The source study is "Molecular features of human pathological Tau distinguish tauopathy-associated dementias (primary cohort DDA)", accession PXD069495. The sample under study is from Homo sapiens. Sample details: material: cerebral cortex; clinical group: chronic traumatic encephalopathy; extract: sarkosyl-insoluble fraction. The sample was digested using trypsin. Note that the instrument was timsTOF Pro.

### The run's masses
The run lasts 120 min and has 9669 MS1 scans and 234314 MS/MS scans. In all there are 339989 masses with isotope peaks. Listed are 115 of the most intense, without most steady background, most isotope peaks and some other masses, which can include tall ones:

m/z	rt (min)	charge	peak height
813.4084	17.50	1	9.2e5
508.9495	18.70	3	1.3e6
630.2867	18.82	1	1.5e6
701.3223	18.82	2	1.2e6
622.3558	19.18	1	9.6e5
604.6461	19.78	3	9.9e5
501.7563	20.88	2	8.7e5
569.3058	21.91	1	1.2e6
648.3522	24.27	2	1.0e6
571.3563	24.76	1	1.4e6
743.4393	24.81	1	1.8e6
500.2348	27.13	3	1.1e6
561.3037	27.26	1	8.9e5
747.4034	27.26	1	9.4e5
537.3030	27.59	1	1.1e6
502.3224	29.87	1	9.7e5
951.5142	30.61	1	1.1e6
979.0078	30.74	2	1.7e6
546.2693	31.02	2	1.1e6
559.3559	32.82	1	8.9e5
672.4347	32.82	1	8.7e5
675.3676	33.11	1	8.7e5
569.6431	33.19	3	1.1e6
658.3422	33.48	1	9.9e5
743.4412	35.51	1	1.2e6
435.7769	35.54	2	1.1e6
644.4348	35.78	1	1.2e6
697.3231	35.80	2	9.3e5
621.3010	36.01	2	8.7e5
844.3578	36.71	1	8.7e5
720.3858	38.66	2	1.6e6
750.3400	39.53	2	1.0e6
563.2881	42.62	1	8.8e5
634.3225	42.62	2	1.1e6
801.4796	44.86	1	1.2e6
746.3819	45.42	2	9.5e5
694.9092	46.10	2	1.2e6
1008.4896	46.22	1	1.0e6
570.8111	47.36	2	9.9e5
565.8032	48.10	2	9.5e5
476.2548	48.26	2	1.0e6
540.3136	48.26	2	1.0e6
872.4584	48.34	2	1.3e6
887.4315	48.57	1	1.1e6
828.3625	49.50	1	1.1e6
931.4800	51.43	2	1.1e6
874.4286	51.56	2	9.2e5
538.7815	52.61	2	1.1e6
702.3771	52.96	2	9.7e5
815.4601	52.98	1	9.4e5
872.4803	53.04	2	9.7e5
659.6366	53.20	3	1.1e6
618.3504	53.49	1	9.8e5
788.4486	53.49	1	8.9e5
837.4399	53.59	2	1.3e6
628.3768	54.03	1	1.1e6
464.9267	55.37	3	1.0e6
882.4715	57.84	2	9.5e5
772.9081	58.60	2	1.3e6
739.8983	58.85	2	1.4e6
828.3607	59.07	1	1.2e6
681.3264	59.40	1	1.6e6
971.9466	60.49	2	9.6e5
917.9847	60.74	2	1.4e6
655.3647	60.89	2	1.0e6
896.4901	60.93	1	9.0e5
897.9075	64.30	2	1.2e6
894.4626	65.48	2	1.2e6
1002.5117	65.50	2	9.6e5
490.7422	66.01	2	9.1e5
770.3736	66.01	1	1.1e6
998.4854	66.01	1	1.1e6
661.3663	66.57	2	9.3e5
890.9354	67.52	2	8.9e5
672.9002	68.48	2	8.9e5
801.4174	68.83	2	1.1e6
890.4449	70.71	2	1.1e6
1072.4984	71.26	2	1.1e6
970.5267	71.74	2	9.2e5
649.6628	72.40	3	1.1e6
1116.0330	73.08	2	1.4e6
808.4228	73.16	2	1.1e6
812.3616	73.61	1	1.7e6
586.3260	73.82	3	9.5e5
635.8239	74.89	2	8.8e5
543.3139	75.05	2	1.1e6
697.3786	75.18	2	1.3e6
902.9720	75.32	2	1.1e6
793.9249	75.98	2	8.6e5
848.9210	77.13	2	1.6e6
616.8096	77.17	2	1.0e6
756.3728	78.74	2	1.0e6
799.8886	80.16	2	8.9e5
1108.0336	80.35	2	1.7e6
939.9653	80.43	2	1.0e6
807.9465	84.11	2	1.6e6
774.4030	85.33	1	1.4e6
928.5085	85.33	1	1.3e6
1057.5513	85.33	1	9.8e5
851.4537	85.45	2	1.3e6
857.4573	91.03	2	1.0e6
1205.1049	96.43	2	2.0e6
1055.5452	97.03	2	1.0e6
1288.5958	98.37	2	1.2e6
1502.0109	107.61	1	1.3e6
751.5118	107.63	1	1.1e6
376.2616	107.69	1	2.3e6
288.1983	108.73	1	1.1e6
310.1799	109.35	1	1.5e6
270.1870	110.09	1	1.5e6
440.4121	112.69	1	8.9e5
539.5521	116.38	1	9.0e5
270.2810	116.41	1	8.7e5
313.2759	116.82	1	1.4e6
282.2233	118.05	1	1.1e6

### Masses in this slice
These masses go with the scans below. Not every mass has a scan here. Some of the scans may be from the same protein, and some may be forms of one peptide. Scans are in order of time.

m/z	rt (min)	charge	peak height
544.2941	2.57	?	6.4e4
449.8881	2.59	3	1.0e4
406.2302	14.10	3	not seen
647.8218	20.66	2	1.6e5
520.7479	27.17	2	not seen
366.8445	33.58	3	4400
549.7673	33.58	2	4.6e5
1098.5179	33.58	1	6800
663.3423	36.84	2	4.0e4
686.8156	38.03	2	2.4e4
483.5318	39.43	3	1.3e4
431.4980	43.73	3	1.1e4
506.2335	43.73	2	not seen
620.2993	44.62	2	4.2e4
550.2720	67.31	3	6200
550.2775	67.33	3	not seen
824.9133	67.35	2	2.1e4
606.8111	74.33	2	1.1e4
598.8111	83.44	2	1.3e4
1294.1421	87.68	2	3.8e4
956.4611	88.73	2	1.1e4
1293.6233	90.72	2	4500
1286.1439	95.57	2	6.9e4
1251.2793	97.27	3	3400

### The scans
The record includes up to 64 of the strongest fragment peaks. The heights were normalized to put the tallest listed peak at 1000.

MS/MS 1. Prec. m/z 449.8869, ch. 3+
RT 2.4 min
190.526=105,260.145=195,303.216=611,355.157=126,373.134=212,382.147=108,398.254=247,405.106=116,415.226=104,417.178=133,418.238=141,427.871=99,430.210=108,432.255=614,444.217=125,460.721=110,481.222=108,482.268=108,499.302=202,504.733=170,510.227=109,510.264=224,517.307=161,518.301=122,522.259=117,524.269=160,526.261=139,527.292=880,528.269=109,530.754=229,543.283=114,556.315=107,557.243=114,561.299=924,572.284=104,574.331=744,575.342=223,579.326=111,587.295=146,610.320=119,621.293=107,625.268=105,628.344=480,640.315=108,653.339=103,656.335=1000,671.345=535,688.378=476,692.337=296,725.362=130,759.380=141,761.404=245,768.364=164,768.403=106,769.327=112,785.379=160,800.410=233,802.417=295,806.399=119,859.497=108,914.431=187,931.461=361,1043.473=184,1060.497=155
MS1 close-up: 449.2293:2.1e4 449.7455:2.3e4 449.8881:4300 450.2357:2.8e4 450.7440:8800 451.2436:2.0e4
Candidate: C[Propionamide]IEENNGVDKR (confidence 65%); alternatively C[Propionamide]LEENNGVDKR (confidence 30%)
I/L variants: identical fragment masses.
Source protein: Excitatory amino acid transporter 1 (SLC1A3, P43003) (or a close relative)
Peak assignments, taking the likeliest candidate: 303.216 [y2+], 418.238 [y3+], 517.307 [y4+], 574.331 [y5+], 688.378 [y6+], 802.417 [y7+], 931.461 [y8+], 1060.497 [y9+], 530.754 [y9++], 587.295 [y10++], 417.178 [b3+], 499.302 [y4-H2O+], 556.315 [y5-H2O+], 671.345 [y6-NH3+], 785.379 [y7-NH3+], 914.431 [y8-NH3+], 1043.473 [y9-NH3+], 260.145 [a2+], 373.134 [internal-EEN]
Probable co-eluting peptide: RIQEEMEKER (3+, m/z 449.89): 432.255 [y3+], 527.292 [b4+], 561.299 [y4+], 656.335 [b5+], 692.337 [y5+]

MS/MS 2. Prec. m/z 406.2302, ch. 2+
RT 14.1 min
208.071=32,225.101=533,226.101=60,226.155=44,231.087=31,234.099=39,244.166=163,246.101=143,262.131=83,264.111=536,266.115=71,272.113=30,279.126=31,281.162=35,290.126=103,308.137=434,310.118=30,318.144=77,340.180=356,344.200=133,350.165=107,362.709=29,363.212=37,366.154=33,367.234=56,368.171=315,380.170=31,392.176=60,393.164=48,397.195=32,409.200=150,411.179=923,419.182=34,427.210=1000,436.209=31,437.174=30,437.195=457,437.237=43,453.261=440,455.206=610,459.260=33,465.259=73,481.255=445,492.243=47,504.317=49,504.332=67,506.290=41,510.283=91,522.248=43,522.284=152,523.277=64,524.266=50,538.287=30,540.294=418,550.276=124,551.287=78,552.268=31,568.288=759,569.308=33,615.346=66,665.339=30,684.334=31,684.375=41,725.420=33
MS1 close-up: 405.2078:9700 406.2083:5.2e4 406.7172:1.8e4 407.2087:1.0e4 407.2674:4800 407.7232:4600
Candidate: SHT[Dehydrated]FLPK (confidence 90%)
Source protein: 2',3'-cyclic-nucleotide 3'-phosphodiesterase (CNP, P09543)
Peak assignments: 244.166 [y2+], 504.317 [y4+], 362.709 [y6++], 225.101 [b2+], 308.137 [b3+], 455.206 [b4+], 568.288 [b5+], 665.339 [b6+], 226.155 [y2-H2O+], 290.126 [b3-H2O+], 437.195 [b4-H2O+], 550.276 [b5-H2O+], 427.210 [a4+], 540.294 [a5+], 344.200 [internal-T[Dehydrated]FL], 368.171 [internal-HT[Dehydrated]F], 481.255 [internal-HT[Dehydrated]FL]

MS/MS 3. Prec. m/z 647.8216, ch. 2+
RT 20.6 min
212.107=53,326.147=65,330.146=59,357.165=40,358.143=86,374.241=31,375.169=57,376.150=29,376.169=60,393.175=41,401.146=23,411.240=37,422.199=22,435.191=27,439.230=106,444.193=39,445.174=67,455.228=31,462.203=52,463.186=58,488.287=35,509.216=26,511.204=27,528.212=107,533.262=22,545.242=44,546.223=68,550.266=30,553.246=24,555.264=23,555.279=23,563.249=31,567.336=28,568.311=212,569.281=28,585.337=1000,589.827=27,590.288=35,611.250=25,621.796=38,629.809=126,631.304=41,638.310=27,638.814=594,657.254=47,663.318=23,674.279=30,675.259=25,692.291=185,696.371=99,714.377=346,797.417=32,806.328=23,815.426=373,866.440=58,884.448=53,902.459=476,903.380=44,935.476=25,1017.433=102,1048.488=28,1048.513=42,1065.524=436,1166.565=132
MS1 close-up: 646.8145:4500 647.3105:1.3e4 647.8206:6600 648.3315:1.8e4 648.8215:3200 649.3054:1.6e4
Candidate: QTYSTEPNNLK (confidence 99%)
Source protein: Large ribosomal subunit protein eL28 (RPL28, P46779)
Peak assignments: 374.241 [y3+], 488.287 [y4+], 585.337 [y5+], 714.377 [y6+], 815.426 [y7+], 902.459 [y8+], 1065.524 [y9+], 533.262 [y9++], 1166.565 [y10+], 393.175 [b3+], 568.311 [y5-NH3+], 696.371 [y6-H2O+], 797.417 [y7-H2O+], 884.448 [y8-H2O+], 1048.488 [y9-NH3+], 212.107 [b2-H2O+], 375.169 [b3-H2O+], 376.150 [b3-NH3+], 462.203 [b4-H2O+], 463.186 [b4-NH3+], 563.249 [b5-H2O+], 692.291 [b6-H2O+], 903.380 [b8-H2O+], 1017.433 [b9-H2O+], 638.814 [precursor-H2O++], 326.147 [internal-PNN], 439.230 [internal-PNNL]

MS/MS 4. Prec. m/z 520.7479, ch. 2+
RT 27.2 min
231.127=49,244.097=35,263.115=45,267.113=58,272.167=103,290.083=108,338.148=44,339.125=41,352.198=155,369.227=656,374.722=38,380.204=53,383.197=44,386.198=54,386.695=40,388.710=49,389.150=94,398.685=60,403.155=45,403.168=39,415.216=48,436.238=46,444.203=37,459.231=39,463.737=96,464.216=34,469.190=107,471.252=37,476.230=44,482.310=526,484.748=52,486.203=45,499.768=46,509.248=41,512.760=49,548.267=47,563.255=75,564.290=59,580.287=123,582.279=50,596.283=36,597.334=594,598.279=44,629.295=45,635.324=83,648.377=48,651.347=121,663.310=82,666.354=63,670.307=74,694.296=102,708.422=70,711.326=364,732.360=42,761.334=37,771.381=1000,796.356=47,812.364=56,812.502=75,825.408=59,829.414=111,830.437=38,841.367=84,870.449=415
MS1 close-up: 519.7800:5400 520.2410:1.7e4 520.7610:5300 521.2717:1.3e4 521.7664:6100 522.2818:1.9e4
Candidate: unknown

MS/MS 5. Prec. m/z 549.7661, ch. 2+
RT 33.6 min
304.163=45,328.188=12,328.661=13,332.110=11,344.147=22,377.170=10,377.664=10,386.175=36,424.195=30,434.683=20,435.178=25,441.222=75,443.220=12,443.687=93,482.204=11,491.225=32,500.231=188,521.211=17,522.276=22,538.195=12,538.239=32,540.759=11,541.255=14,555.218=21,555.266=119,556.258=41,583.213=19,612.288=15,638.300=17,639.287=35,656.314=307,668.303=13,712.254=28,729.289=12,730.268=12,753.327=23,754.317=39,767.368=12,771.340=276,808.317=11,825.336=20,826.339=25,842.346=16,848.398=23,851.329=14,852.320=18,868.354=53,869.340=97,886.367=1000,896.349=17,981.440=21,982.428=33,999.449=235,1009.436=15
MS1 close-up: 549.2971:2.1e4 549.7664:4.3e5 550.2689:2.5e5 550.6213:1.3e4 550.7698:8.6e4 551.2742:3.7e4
Candidate: VLDDTNHER (confidence 99%)
Source protein: 2',3'-cyclic-nucleotide 3'-phosphodiesterase (CNP, P09543)
Peak assignments: 304.163 [y2+], 441.222 [y3+], 555.266 [y4+], 656.314 [y5+], 328.661 [y5++], 771.340 [y6+], 386.175 [y6++], 886.367 [y7+], 443.687 [y7++], 999.449 [y8+], 500.231 [y8++], 328.188 [b3+], 443.220 [b4+], 424.195 [y3-NH3+], 538.239 [y4-NH3+], 638.300 [y5-H2O+], 639.287 [y5-NH3+], 753.327 [y6-H2O+], 754.317 [y6-NH3+], 377.170 [y6-H2O++], 377.664 [y6-NH3++], 868.354 [y7-H2O+], 869.340 [y7-NH3+], 434.683 [y7-H2O++], 435.178 [y7-NH3++], 981.440 [y8-H2O+], 982.428 [y8-NH3+], 491.225 [y8-H2O++], 540.759 [precursor-H2O++], 541.255 [precursor-NH3++], 332.110 [internal-DDT], 344.147 [internal-LDD], 482.204 [internal-TNHE]

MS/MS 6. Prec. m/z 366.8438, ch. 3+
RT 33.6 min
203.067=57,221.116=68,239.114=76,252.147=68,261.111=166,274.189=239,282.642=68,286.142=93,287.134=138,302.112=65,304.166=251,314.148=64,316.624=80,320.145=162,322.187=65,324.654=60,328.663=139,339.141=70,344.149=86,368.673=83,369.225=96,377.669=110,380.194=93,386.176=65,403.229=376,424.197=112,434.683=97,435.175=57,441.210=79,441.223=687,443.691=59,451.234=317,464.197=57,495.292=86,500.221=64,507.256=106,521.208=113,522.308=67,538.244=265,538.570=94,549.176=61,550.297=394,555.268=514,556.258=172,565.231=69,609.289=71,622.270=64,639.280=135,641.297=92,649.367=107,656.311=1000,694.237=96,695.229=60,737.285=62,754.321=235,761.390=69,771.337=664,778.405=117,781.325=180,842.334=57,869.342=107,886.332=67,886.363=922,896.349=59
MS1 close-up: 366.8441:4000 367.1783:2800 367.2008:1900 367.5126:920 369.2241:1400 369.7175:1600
The same neutral mass as scan 5, at another charge and at about the same time. Shared peaks include that scan's y3+, y4+, y5+, y5++, y6+, y6++, y7+ and y7++.
Candidate: VLDDTNHER (confidence 99%)
Source protein: 2',3'-cyclic-nucleotide 3'-phosphodiesterase (CNP, P09543)
Peak assignments: 304.166 [y2+], 441.223 [y3+], 221.116 [y3++], 555.268 [y4+], 656.311 [y5+], 328.663 [y5++], 771.337 [y6+], 386.176 [y6++], 886.363 [y7+], 443.691 [y7++], 287.134 [y2-NH3+], 424.197 [y3-NH3+], 538.244 [y4-NH3+], 639.280 [y5-NH3+], 320.145 [y5-NH3++], 754.321 [y6-NH3+], 377.669 [y6-NH3++], 869.342 [y7-NH3+], 434.683 [y7-H2O++], 435.175 [y7-NH3++], 344.149 [internal-LDD]

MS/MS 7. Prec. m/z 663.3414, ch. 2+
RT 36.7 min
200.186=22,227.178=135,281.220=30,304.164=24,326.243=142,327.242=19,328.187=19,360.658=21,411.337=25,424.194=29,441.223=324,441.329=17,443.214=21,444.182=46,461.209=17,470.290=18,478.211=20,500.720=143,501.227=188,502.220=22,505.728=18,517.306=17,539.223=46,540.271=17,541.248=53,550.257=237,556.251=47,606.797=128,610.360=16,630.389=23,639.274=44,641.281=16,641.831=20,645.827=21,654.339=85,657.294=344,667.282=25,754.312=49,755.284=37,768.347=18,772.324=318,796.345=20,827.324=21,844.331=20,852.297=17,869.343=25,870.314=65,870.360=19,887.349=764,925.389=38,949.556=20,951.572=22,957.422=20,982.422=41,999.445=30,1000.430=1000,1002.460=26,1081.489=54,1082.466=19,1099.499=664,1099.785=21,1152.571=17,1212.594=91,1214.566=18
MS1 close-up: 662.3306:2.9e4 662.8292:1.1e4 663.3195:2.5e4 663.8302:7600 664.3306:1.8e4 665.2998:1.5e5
Candidate: ILVLDDTN[Deamidated]HER (confidence 99%)
Source protein: 2',3'-cyclic-nucleotide 3'-phosphodiesterase (CNP, P09543)
Peak assignments: 304.164 [y2+], 441.223 [y3+], 556.251 [y4+], 657.294 [y5+], 772.324 [y6+], 887.349 [y7+], 444.182 [y7++], 1000.430 [y8+], 500.720 [y8++], 1099.499 [y9+], 550.257 [y9++], 1212.594 [y10+], 606.797 [y10++], 227.178 [b2+], 326.243 [b3+], 424.194 [y3-NH3+], 539.223 [y4-NH3+], 639.274 [y5-H2O+], 754.312 [y6-H2O+], 755.284 [y6-NH3+], 869.343 [y7-H2O+], 870.314 [y7-NH3+], 982.422 [y8-H2O+], 1081.489 [y9-H2O+], 1082.466 [y9-NH3+], 541.248 [y9-H2O++], 654.339 [precursor-H2O++], 328.187 [internal-VLD], 443.214 [internal-VLDD]

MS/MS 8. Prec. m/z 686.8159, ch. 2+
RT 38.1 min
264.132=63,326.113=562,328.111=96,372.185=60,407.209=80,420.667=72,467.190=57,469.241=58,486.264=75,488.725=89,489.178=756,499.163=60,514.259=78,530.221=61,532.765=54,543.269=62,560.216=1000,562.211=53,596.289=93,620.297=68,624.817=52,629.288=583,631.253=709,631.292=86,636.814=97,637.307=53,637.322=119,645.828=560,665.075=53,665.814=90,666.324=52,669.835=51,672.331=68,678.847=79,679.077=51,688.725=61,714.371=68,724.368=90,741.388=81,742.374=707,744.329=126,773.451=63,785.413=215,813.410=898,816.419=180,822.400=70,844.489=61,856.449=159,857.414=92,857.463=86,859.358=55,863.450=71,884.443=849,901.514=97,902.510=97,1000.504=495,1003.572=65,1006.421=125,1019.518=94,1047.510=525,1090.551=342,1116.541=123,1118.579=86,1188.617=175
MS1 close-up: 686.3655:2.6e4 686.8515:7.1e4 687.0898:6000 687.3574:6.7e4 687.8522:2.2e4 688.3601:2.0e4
Candidate: RLDEDLAAYC[Trioxidation]R (confidence 90%)
Source protein: 2',3'-cyclic-nucleotide 3'-phosphodiesterase (CNP, P09543)
Peak assignments: 326.113 [y2+], 489.178 [y3+], 560.216 [y4+], 631.253 [y5+], 744.329 [y6+], 859.358 [y7+], 514.259 [b4+], 629.288 [b5+], 742.374 [b6+], 813.410 [b7+], 407.209 [b7++], 884.443 [b8+], 1047.510 [b9+], 724.368 [b6-H2O+], 486.264 [a4+], 785.413 [a7+], 856.449 [a8+], 1019.518 [a9+]

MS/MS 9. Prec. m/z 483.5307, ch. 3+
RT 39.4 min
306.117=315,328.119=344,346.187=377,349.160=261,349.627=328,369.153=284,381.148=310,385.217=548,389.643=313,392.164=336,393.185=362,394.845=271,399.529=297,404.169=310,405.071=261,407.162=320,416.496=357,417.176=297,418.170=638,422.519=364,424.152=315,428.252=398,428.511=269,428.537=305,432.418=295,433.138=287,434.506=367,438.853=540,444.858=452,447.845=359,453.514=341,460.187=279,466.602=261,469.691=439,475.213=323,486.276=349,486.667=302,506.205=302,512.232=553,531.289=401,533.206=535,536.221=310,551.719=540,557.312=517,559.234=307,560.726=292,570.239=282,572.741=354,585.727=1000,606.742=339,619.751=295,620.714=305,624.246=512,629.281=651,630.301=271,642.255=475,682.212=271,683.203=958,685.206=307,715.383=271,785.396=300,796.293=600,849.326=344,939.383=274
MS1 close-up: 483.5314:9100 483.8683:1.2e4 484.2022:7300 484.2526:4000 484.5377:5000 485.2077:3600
Candidate: unidentified

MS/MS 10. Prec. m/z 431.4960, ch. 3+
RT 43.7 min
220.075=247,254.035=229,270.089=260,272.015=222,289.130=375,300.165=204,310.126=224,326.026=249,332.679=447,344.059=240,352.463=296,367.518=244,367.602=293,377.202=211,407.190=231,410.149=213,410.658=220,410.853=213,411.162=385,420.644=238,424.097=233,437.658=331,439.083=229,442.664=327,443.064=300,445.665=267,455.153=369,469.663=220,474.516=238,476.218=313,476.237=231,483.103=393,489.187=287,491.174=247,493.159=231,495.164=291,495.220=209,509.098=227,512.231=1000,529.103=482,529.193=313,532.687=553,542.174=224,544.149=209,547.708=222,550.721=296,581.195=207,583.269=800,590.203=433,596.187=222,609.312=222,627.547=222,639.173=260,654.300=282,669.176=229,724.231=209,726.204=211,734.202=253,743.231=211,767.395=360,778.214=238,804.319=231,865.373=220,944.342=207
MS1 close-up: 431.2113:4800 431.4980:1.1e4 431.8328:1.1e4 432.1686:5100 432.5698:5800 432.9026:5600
Candidate: LDEDLAAYC[Propionamide]R and an iron(III) ion in place of three protons (+52.911 Da), position not fixed by the fragments (confidence 90%)
Source protein: 2',3'-cyclic-nucleotide 3'-phosphodiesterase (CNP, P09543)
Peak assignments: 512.231 [y3+], 583.269 [y4+], 654.300 [y5+], 767.395 [y6+], 532.687 [y8++], 590.203 [y9++], 639.173 [b5+], 581.195 [y9-H2O++]

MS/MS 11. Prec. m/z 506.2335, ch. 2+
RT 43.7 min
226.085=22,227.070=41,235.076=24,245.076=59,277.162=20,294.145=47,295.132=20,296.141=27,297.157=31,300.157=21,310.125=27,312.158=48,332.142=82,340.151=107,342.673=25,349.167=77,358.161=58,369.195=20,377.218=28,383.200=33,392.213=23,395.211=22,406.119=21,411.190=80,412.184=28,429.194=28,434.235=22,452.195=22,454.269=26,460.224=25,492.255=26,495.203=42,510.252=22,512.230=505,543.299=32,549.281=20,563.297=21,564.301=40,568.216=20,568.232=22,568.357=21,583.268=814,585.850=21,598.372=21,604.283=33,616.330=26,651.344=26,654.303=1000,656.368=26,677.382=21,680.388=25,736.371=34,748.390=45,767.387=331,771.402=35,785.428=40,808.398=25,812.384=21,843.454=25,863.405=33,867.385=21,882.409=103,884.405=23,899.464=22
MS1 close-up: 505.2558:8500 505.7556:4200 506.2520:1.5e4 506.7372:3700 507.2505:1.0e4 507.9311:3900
Relative to scan 10, the neutral mass is about 281.01 Da lighter. Recurring here: that scan's y3+, y4+, y5+ and y6+. Moved by the same mass: scan 10's b5+ to 358.161 (b3+ here).
Candidate: EDLAAYC[Propionamide]R (confidence 99%)
Source protein: 2',3'-cyclic-nucleotide 3'-phosphodiesterase (CNP, P09543)
Peak assignments: 349.167 [y2+], 512.230 [y3+], 583.268 [y4+], 654.303 [y5+], 767.387 [y6+], 882.409 [y7+], 245.076 [b2+], 358.161 [b3+], 429.194 [b4+], 332.142 [y2-NH3+], 495.203 [y3-NH3+], 227.070 [b2-H2O+], 340.151 [b3-H2O+], 411.190 [b4-H2O+], 300.157 [internal-DLA]

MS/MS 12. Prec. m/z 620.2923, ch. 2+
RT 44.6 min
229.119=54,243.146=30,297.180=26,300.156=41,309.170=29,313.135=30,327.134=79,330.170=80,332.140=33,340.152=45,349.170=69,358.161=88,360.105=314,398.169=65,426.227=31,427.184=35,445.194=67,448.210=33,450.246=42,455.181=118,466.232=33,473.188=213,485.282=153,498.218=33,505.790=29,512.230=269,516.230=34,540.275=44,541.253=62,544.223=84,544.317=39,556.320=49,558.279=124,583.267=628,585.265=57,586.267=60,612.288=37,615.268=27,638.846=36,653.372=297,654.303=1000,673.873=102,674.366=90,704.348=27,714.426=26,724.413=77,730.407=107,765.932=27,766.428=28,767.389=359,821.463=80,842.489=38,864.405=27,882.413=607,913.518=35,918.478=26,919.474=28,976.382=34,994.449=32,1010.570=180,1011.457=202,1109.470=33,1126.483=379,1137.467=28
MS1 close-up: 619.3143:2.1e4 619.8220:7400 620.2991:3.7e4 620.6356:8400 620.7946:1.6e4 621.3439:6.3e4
Relative to scan 10, this peptide measures about 52.90 Da lighter. Recurring here: that scan's y3+, y4+, y5+ and y6+. Shifted by that mass: scan 10's b5+ to 586.267.
Candidate: LDEDLAAYC[Propionamide]R (confidence 99%)
Source protein: 2',3'-cyclic-nucleotide 3'-phosphodiesterase (CNP, P09543)
Peak assignments: 349.170 [y2+], 512.230 [y3+], 583.267 [y4+], 654.303 [y5+], 767.389 [y6+], 882.413 [y7+], 1011.457 [y8+], 1126.483 [y9+], 229.119 [b2+], 358.161 [b3+], 473.188 [b4+], 586.267 [b5+], 332.140 [y2-NH3+], 864.405 [y7-H2O+], 340.152 [b3-H2O+], 455.181 [b4-H2O+], 330.170 [a3+], 445.194 [a4+], 558.279 [a5+], 300.156 [internal-DLA], 360.105 [internal-DED]

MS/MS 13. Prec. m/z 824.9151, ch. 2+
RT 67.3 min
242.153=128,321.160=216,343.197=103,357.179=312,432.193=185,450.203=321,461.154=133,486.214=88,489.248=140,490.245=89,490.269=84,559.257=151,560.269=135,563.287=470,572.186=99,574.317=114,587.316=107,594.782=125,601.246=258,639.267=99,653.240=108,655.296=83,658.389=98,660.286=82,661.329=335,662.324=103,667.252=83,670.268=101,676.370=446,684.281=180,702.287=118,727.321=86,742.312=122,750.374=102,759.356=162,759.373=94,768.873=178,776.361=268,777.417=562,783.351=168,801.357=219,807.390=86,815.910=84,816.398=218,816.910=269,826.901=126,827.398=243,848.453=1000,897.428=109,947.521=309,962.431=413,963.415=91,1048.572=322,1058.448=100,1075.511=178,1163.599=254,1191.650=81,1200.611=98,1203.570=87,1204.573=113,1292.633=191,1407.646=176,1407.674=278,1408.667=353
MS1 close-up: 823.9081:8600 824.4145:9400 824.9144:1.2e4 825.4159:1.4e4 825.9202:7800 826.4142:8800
Candidate: LQDEDTVATLLEC[Propionamide]K (confidence 99%)
Source protein: 2',3'-cyclic-nucleotide 3'-phosphodiesterase (CNP, P09543)
Peak assignments: 321.160 [y2+], 450.203 [y3+], 563.287 [y4+], 676.370 [y5+], 777.417 [y6+], 848.453 [y7+], 947.521 [y8+], 1048.572 [y9+], 1163.599 [y10+], 1292.633 [y11+], 1407.674 [y12+], 242.153 [b2+], 357.179 [b3+], 486.214 [b4+], 601.246 [b5+], 702.287 [b6+], 801.357 [b7+], 432.193 [y3-H2O+], 759.356 [y13-H2O++], 684.281 [b6-H2O+], 783.351 [b7-H2O+], 815.910 [precursor-H2O++], 816.398 [precursor-NH3++], 461.154 [internal-DEDT], 1408.667 [y12+ isotope]

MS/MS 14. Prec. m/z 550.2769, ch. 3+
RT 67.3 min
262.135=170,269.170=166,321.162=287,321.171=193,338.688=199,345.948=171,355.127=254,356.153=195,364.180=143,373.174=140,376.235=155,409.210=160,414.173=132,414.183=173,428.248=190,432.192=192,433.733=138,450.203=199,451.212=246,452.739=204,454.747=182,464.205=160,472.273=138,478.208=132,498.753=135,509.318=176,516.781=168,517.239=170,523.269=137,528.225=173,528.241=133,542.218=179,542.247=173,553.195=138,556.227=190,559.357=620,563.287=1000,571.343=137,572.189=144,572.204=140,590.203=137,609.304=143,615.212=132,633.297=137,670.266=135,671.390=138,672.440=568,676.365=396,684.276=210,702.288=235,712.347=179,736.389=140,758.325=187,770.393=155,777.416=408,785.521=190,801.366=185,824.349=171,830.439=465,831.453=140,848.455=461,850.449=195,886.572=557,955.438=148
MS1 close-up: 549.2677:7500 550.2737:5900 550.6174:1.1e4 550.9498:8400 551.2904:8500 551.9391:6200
Same neutral mass as scan 13, in a different charge state and at about the same time. Recurring here: that scan's b6+, b7+, y2+, y3+, y4+, y5+, y6+ and y7+.
Candidate: LQDEDTVATLLEC[Propionamide]K (confidence 99%)
Source protein: 2',3'-cyclic-nucleotide 3'-phosphodiesterase (CNP, P09543)
Peak assignments: 321.162 [y2+], 450.203 [y3+], 563.287 [y4+], 676.365 [y5+], 338.688 [y5++], 777.416 [y6+], 848.455 [y7+], 702.288 [b6+], 801.366 [b7+], 432.192 [y3-H2O+], 830.439 [y7-H2O+], 684.276 [b6-H2O+], 955.438 [b9-H2O+]

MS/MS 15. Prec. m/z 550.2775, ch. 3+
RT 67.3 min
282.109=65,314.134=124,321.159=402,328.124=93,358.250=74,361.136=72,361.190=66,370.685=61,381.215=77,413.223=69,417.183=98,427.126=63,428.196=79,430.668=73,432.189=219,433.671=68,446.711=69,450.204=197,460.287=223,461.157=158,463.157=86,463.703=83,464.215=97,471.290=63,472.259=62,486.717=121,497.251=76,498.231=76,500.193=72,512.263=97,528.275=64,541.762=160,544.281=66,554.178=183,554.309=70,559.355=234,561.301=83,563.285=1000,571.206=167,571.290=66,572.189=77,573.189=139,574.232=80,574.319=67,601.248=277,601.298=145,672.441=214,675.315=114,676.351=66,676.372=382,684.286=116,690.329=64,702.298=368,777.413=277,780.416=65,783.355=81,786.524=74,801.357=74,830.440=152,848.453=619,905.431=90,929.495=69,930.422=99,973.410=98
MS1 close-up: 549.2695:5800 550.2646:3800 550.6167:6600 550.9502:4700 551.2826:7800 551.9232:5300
Same precursor as scan 14 and at about the same time. The peaks in common include that scan's b6+, b7+, y2+, y3+, y4+, y5+, y6+ and y7+.
Candidate: LQDEDTVATLLEC[Propionamide]K (confidence 99%)
Source protein: 2',3'-cyclic-nucleotide 3'-phosphodiesterase (CNP, P09543)
Peak assignments: 321.159 [y2+], 450.204 [y3+], 563.285 [y4+], 676.372 [y5+], 777.413 [y6+], 848.453 [y7+], 601.248 [b5+], 702.298 [b6+], 801.357 [b7+], 432.189 [y3-H2O+], 830.440 [y7-H2O+], 929.495 [y8-H2O+], 684.286 [b6-H2O+], 783.355 [b7-H2O+], 544.281 [precursor-H2O+++], 417.183 [internal-LEC[Propionamide]]

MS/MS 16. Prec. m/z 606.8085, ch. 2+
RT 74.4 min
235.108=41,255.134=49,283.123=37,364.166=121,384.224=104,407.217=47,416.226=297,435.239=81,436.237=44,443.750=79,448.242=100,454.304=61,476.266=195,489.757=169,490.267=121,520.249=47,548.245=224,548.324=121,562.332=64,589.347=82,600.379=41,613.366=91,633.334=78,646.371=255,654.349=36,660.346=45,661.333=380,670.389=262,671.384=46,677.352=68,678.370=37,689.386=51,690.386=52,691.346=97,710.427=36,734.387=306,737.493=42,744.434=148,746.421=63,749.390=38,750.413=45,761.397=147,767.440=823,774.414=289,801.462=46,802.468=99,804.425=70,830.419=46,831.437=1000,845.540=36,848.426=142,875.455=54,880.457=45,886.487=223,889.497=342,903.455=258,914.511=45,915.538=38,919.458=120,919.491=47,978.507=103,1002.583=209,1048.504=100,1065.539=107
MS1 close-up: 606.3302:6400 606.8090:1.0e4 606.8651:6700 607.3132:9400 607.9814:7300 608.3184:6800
Candidate: FSFPGELLM[Oxidation]R (confidence 99%)
Source protein: Excitatory amino acid transporter 1 (SLC1A3, P43003) (or a close relative)
Peak assignments: 435.239 [y3+], 548.324 [y4+], 734.387 [y6+], 831.437 [y7+], 416.226 [y7++], 978.507 [y8+], 489.757 [y8++], 1065.539 [y9+], 235.108 [b2+], 613.366 [y5-CH4SO+], 660.346 [y5-NH3+], 670.389 [y6-CH4SO+], 767.440 [y7-CH4SO+], 384.224 [y7-CH4SO++], 407.217 [y7-H2O++], 914.511 [y8-CH4SO+], 1048.504 [y9-NH3+], 364.166 [b3-H2O+]

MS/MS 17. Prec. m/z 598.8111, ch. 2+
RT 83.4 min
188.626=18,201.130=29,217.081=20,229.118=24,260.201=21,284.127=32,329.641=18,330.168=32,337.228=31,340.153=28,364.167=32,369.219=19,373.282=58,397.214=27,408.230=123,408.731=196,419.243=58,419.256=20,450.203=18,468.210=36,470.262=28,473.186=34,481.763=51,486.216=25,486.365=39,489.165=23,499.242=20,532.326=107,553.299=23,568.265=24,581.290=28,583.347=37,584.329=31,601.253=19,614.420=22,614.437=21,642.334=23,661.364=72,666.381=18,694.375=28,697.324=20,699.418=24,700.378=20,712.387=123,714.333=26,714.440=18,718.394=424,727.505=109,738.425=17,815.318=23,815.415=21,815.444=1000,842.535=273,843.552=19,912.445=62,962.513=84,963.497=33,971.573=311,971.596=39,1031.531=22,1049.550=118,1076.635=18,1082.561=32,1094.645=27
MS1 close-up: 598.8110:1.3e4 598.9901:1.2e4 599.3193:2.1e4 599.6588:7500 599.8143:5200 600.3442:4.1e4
Compared with scan 16, this peptide measures about 15.99 Da lighter. Shifted by that mass, divided by the ion's charge: that scan's y3+ to 419.243, y4+ to 532.326, y6+ to 718.394, y7+ to 815.444, y7++ to 408.230.
Candidate: FSFPGELLMR (confidence 99%)
Source protein: Excitatory amino acid transporter 1 (SLC1A3, P43003) (or a close relative)
Peak assignments: 419.243 [y3+], 532.326 [y4+], 661.364 [y5+], 718.394 [y6+], 815.444 [y7+], 408.230 [y7++], 962.513 [y8+], 481.763 [y8++], 1049.550 [y9+], 700.378 [y6-H2O+], 1031.531 [y9-H2O+], 364.167 [b3-H2O+]

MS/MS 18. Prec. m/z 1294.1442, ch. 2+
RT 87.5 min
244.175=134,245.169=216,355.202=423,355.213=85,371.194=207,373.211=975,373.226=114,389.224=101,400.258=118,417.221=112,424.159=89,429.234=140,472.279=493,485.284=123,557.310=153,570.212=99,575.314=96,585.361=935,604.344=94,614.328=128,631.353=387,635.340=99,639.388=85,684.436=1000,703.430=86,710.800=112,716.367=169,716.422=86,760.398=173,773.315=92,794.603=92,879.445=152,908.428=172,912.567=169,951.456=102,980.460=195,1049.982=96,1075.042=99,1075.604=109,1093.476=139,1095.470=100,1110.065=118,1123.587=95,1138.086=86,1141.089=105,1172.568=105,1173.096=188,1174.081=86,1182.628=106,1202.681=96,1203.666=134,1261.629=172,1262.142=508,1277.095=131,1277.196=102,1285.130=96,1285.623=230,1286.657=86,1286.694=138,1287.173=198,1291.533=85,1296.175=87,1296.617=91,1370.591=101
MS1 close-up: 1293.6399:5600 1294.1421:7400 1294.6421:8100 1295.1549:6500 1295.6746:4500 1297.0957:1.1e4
Candidate: LEQLFEM[Oxidation]ADQYQYQ[Deamidated]VVLVEPK (confidence 70%); alternatively LEQLFEM[Oxidation]ADQYQYQVVLVEPK at M+1 (confidence 10%); alternatively LEQLFEM[Oxidation]ADQYQ[Deamidated]YQVVLVEPK (confidence 5%)
Source protein: 2',3'-cyclic-nucleotide 3'-phosphodiesterase (CNP, P09543)
Peak assignments, taking the likeliest candidate: 373.211 [y3+], 472.279 [y4+], 585.361 [y5+], 684.436 [y6+], 1075.604 [y9+], 1203.666 [y10+], 371.194 [b3+], 631.353 [b5+], 760.398 [b6+], 1093.476 [b9+], 355.202 [y3-H2O+], 614.328 [b5-NH3+], 1262.142 [precursor-CH4SO++], 1285.130 [precursor-H2O++], 1285.623 [precursor-NH3++], 424.159 [internal-FEM[Oxidation]]

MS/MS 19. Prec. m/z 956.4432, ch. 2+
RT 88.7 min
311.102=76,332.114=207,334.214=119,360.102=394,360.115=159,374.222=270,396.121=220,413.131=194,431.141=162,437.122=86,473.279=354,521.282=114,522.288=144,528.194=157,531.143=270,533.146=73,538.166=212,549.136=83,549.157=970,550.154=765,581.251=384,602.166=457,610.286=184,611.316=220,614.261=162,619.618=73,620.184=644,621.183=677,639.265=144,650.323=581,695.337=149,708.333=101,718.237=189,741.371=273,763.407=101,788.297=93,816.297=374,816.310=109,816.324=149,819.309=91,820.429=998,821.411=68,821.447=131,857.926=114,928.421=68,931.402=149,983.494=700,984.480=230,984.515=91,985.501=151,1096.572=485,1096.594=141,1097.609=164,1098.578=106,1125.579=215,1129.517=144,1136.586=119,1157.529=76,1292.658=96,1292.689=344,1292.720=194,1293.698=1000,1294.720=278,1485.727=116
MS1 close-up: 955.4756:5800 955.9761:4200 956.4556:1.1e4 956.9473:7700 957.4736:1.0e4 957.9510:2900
Candidate: [Acetyl]-M[Oxidation]EDDAPVIYGLEFQAR (confidence 99%)
Source protein: EARP and GARP complex-interacting protein 1 (EIPR1, Q53HC9)
Peak assignments: 521.282 [y4+], 650.323 [y5+], 763.407 [y6+], 820.429 [y7+], 983.494 [y8+], 1096.572 [y9+], 1292.689 [y11+], 549.157 [b4+], 620.184 [b5+], 816.310 [b7+], 531.143 [b4-H2O+], 602.166 [b5-H2O+], 360.102 [internal-EDD], 431.141 [internal-EDDA]

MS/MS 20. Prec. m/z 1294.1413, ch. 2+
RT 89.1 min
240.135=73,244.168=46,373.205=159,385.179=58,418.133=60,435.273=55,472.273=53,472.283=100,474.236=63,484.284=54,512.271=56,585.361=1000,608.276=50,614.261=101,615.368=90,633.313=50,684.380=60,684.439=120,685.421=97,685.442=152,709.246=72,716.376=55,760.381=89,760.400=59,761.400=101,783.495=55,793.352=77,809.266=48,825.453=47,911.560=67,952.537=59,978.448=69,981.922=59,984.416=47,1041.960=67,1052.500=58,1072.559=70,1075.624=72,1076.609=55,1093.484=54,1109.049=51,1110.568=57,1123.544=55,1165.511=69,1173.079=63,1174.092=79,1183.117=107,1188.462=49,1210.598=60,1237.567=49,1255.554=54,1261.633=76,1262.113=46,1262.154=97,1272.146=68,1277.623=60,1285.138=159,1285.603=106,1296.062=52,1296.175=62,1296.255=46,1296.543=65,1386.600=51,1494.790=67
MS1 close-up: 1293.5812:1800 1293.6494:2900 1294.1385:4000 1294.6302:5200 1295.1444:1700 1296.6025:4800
Candidate: LEQLFEM[Oxidation]ADQYQ[Deamidated]YQVVLVEPK (confidence 50%); alternatively LEQLFEM[Oxidation]ADQ[Deamidated]YQYQVVLVEPK (confidence 40%)
Localization is not certain.
Source protein: 2',3'-cyclic-nucleotide 3'-phosphodiesterase (CNP, P09543)
Peak assignments, taking the likeliest candidate: 244.168 [y2+], 373.205 [y3+], 472.273 [y4+], 585.361 [y5+], 684.439 [y6+], 783.495 [y7+], 911.560 [y8+], 1494.790 [y12+], 1052.500 [y17++], 1109.049 [y18++], 1173.079 [y19++], 484.284 [b4+], 760.381 [b6+], 978.448 [b8+], 1093.484 [b9+], 1285.138 [precursor-H2O++], 1285.603 [precursor-NH3++]

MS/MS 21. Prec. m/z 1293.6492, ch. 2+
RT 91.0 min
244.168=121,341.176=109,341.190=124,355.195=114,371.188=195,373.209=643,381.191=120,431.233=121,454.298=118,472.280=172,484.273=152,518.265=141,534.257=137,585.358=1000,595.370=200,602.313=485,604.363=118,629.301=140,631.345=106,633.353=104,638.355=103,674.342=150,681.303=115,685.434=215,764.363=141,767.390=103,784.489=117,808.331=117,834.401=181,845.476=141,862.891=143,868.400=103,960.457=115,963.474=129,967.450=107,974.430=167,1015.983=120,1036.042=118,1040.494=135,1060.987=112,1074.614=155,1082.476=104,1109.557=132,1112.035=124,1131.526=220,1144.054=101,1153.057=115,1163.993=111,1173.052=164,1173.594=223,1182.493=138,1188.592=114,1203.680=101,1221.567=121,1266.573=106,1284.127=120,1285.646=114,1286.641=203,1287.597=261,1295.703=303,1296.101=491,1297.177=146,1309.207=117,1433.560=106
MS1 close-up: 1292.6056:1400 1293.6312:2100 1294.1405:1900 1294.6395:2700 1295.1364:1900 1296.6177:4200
Candidate: LEQLFEM[Oxidation]ADQYQYQVVLVEPK (confidence 90%)
Source protein: 2',3'-cyclic-nucleotide 3'-phosphodiesterase (CNP, P09543)
Peak assignments: 244.168 [y2+], 373.209 [y3+], 472.280 [y4+], 585.358 [y5+], 1074.614 [y9+], 371.188 [b3+], 484.273 [b4+], 631.345 [b5+], 1221.567 [b10+], 355.195 [y3-H2O+], 960.457 [b8-H2O+]

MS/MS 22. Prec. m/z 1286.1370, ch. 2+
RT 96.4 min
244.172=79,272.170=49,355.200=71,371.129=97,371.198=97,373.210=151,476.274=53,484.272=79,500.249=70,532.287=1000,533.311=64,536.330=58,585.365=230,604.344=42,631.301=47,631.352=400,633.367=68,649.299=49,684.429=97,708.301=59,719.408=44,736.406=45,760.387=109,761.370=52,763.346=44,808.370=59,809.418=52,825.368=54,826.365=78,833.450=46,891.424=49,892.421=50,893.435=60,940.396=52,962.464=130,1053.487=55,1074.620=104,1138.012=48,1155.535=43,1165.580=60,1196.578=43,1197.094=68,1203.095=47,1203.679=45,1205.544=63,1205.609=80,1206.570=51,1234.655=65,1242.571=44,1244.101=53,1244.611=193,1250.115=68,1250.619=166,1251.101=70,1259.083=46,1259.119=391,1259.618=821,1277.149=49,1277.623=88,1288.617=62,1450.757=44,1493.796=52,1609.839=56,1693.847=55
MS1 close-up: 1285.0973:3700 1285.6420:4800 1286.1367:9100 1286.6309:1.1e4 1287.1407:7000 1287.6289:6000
Candidate: LEQLFEMADQYQYQVVLVEPK at M+1 (confidence 55%); alternatively LEQLFEMADQYQ[Deamidated]YQVVLVEPK (confidence 30%)
The extra dalton could be deamidation or an isotope peak.
Source protein: 2',3'-cyclic-nucleotide 3'-phosphodiesterase (CNP, P09543)
Peak assignments, taking the likeliest candidate: 373.210 [y3+], 585.365 [y5+], 684.429 [y6+], 1074.620 [y9+], 1493.796 [y12+], 371.198 [b3+], 484.272 [b4+], 631.352 [b5+], 760.387 [b6+], 891.424 [b7+], 962.464 [b8+], 1205.544 [b10+], 355.200 [y3-H2O+], 1277.149 [precursor-NH3++], 892.421 [b7+ isotope]

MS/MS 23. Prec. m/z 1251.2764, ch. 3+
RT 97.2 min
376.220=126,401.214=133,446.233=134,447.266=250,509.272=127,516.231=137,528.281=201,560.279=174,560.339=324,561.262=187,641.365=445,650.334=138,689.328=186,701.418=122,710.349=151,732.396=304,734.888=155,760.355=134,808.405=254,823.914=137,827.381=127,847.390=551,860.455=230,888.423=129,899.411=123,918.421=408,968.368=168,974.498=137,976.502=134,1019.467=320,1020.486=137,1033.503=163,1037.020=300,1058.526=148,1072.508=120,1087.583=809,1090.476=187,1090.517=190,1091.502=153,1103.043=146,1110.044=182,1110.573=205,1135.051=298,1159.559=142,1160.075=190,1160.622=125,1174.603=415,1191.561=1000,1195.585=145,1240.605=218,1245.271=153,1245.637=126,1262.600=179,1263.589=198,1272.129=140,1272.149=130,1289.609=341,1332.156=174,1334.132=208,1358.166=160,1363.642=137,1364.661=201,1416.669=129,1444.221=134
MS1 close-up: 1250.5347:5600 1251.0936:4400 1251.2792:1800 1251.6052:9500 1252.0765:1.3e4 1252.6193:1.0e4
Candidate: VYLALGDQNLSPDVTLEGDAFVATATATASAEQEGAR (confidence 99%)
Source protein: Intercellular adhesion molecule 5 (ICAM5, Q9UMF0)
Peak assignments: 560.279 [y5+], 689.328 [y6+], 760.355 [y7+], 847.390 [y8+], 918.421 [y9+], 1019.467 [y10+], 1090.517 [y11+], 1191.561 [y12+], 1262.600 [y13+], 1363.642 [y14+], 1289.609 [y26++], 376.220 [b3+], 447.266 [b4+], 560.339 [b5+], 732.396 [b7+], 860.455 [b8+], 974.498 [b9+], 1087.583 [b10+], 1174.603 [b11+], 1072.508 [y11-H2O+], 1416.669 [y15-H2O+], 1245.271 [precursor-H2O+++]

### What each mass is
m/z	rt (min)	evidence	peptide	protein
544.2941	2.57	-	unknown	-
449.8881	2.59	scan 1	C[Propionamide]IEENNGVDKR (I or L uncertain)	SLC1A3 (or a close relative)
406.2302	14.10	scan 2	SHT[Dehydrated]FLPK	CNP
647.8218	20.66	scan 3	QTYSTEPNNLK	RPL28
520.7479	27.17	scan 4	unknown	-
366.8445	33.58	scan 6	VLDDTNHER	CNP
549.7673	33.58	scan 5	VLDDTNHER	CNP
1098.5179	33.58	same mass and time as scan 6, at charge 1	VLDDTNHER	CNP
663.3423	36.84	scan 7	ILVLDDTN[Deamidated]HER	CNP
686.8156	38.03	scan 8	RLDEDLAAYC[Trioxidation]R	CNP
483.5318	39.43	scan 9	unknown	-
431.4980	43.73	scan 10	LDEDLAAYC[Propionamide]R and an iron(III) ion in place of three protons (+52.911 Da), position not fixed by the fragments	CNP
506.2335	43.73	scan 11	EDLAAYC[Propionamide]R	CNP
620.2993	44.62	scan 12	LDEDLAAYC[Propionamide]R	CNP
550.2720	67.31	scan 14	LQDEDTVATLLEC[Propionamide]K	CNP
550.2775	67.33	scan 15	LQDEDTVATLLEC[Propionamide]K	CNP
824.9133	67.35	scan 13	LQDEDTVATLLEC[Propionamide]K	CNP
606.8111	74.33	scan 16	FSFPGELLM[Oxidation]R	SLC1A3 (or a close relative)
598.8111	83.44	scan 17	FSFPGELLMR	SLC1A3 (or a close relative)
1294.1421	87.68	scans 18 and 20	LEQLFEM[Oxidation]ADQYQYQ[Deamidated]VVLVEPK (modification uncertain)	CNP
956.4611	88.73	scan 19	[Acetyl]-M[Oxidation]EDDAPVIYGLEFQAR	EIPR1
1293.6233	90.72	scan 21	LEQLFEM[Oxidation]ADQYQYQVVLVEPK	CNP
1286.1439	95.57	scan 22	LEQLFEMADQYQYQVVLVEPK at M+1 (uncertain)	CNP
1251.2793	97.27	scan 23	VYLALGDQNLSPDVTLEGDAFVATATATASAEQEGAR	ICAM5

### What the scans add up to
- Scans 1, 16 and 17: 2 peptides of Excitatory amino acid transporter 1 (SLC1A3, P43003). These scans cover residues 81-90 and 375-385 of its 542 residues. Each could also come from a close relative.
- Scans 2, 5, 6, 7, 8, 10, 11, 12, 13, 14, 15, 18, 20, 21 and 22: 8 peptides of 2',3'-cyclic-nucleotide 3'-phosphodiesterase (CNP, P09543). These scans cover residues 9-15, 37-50, 102-112, 118-128 and 131-151 of its 421 residues.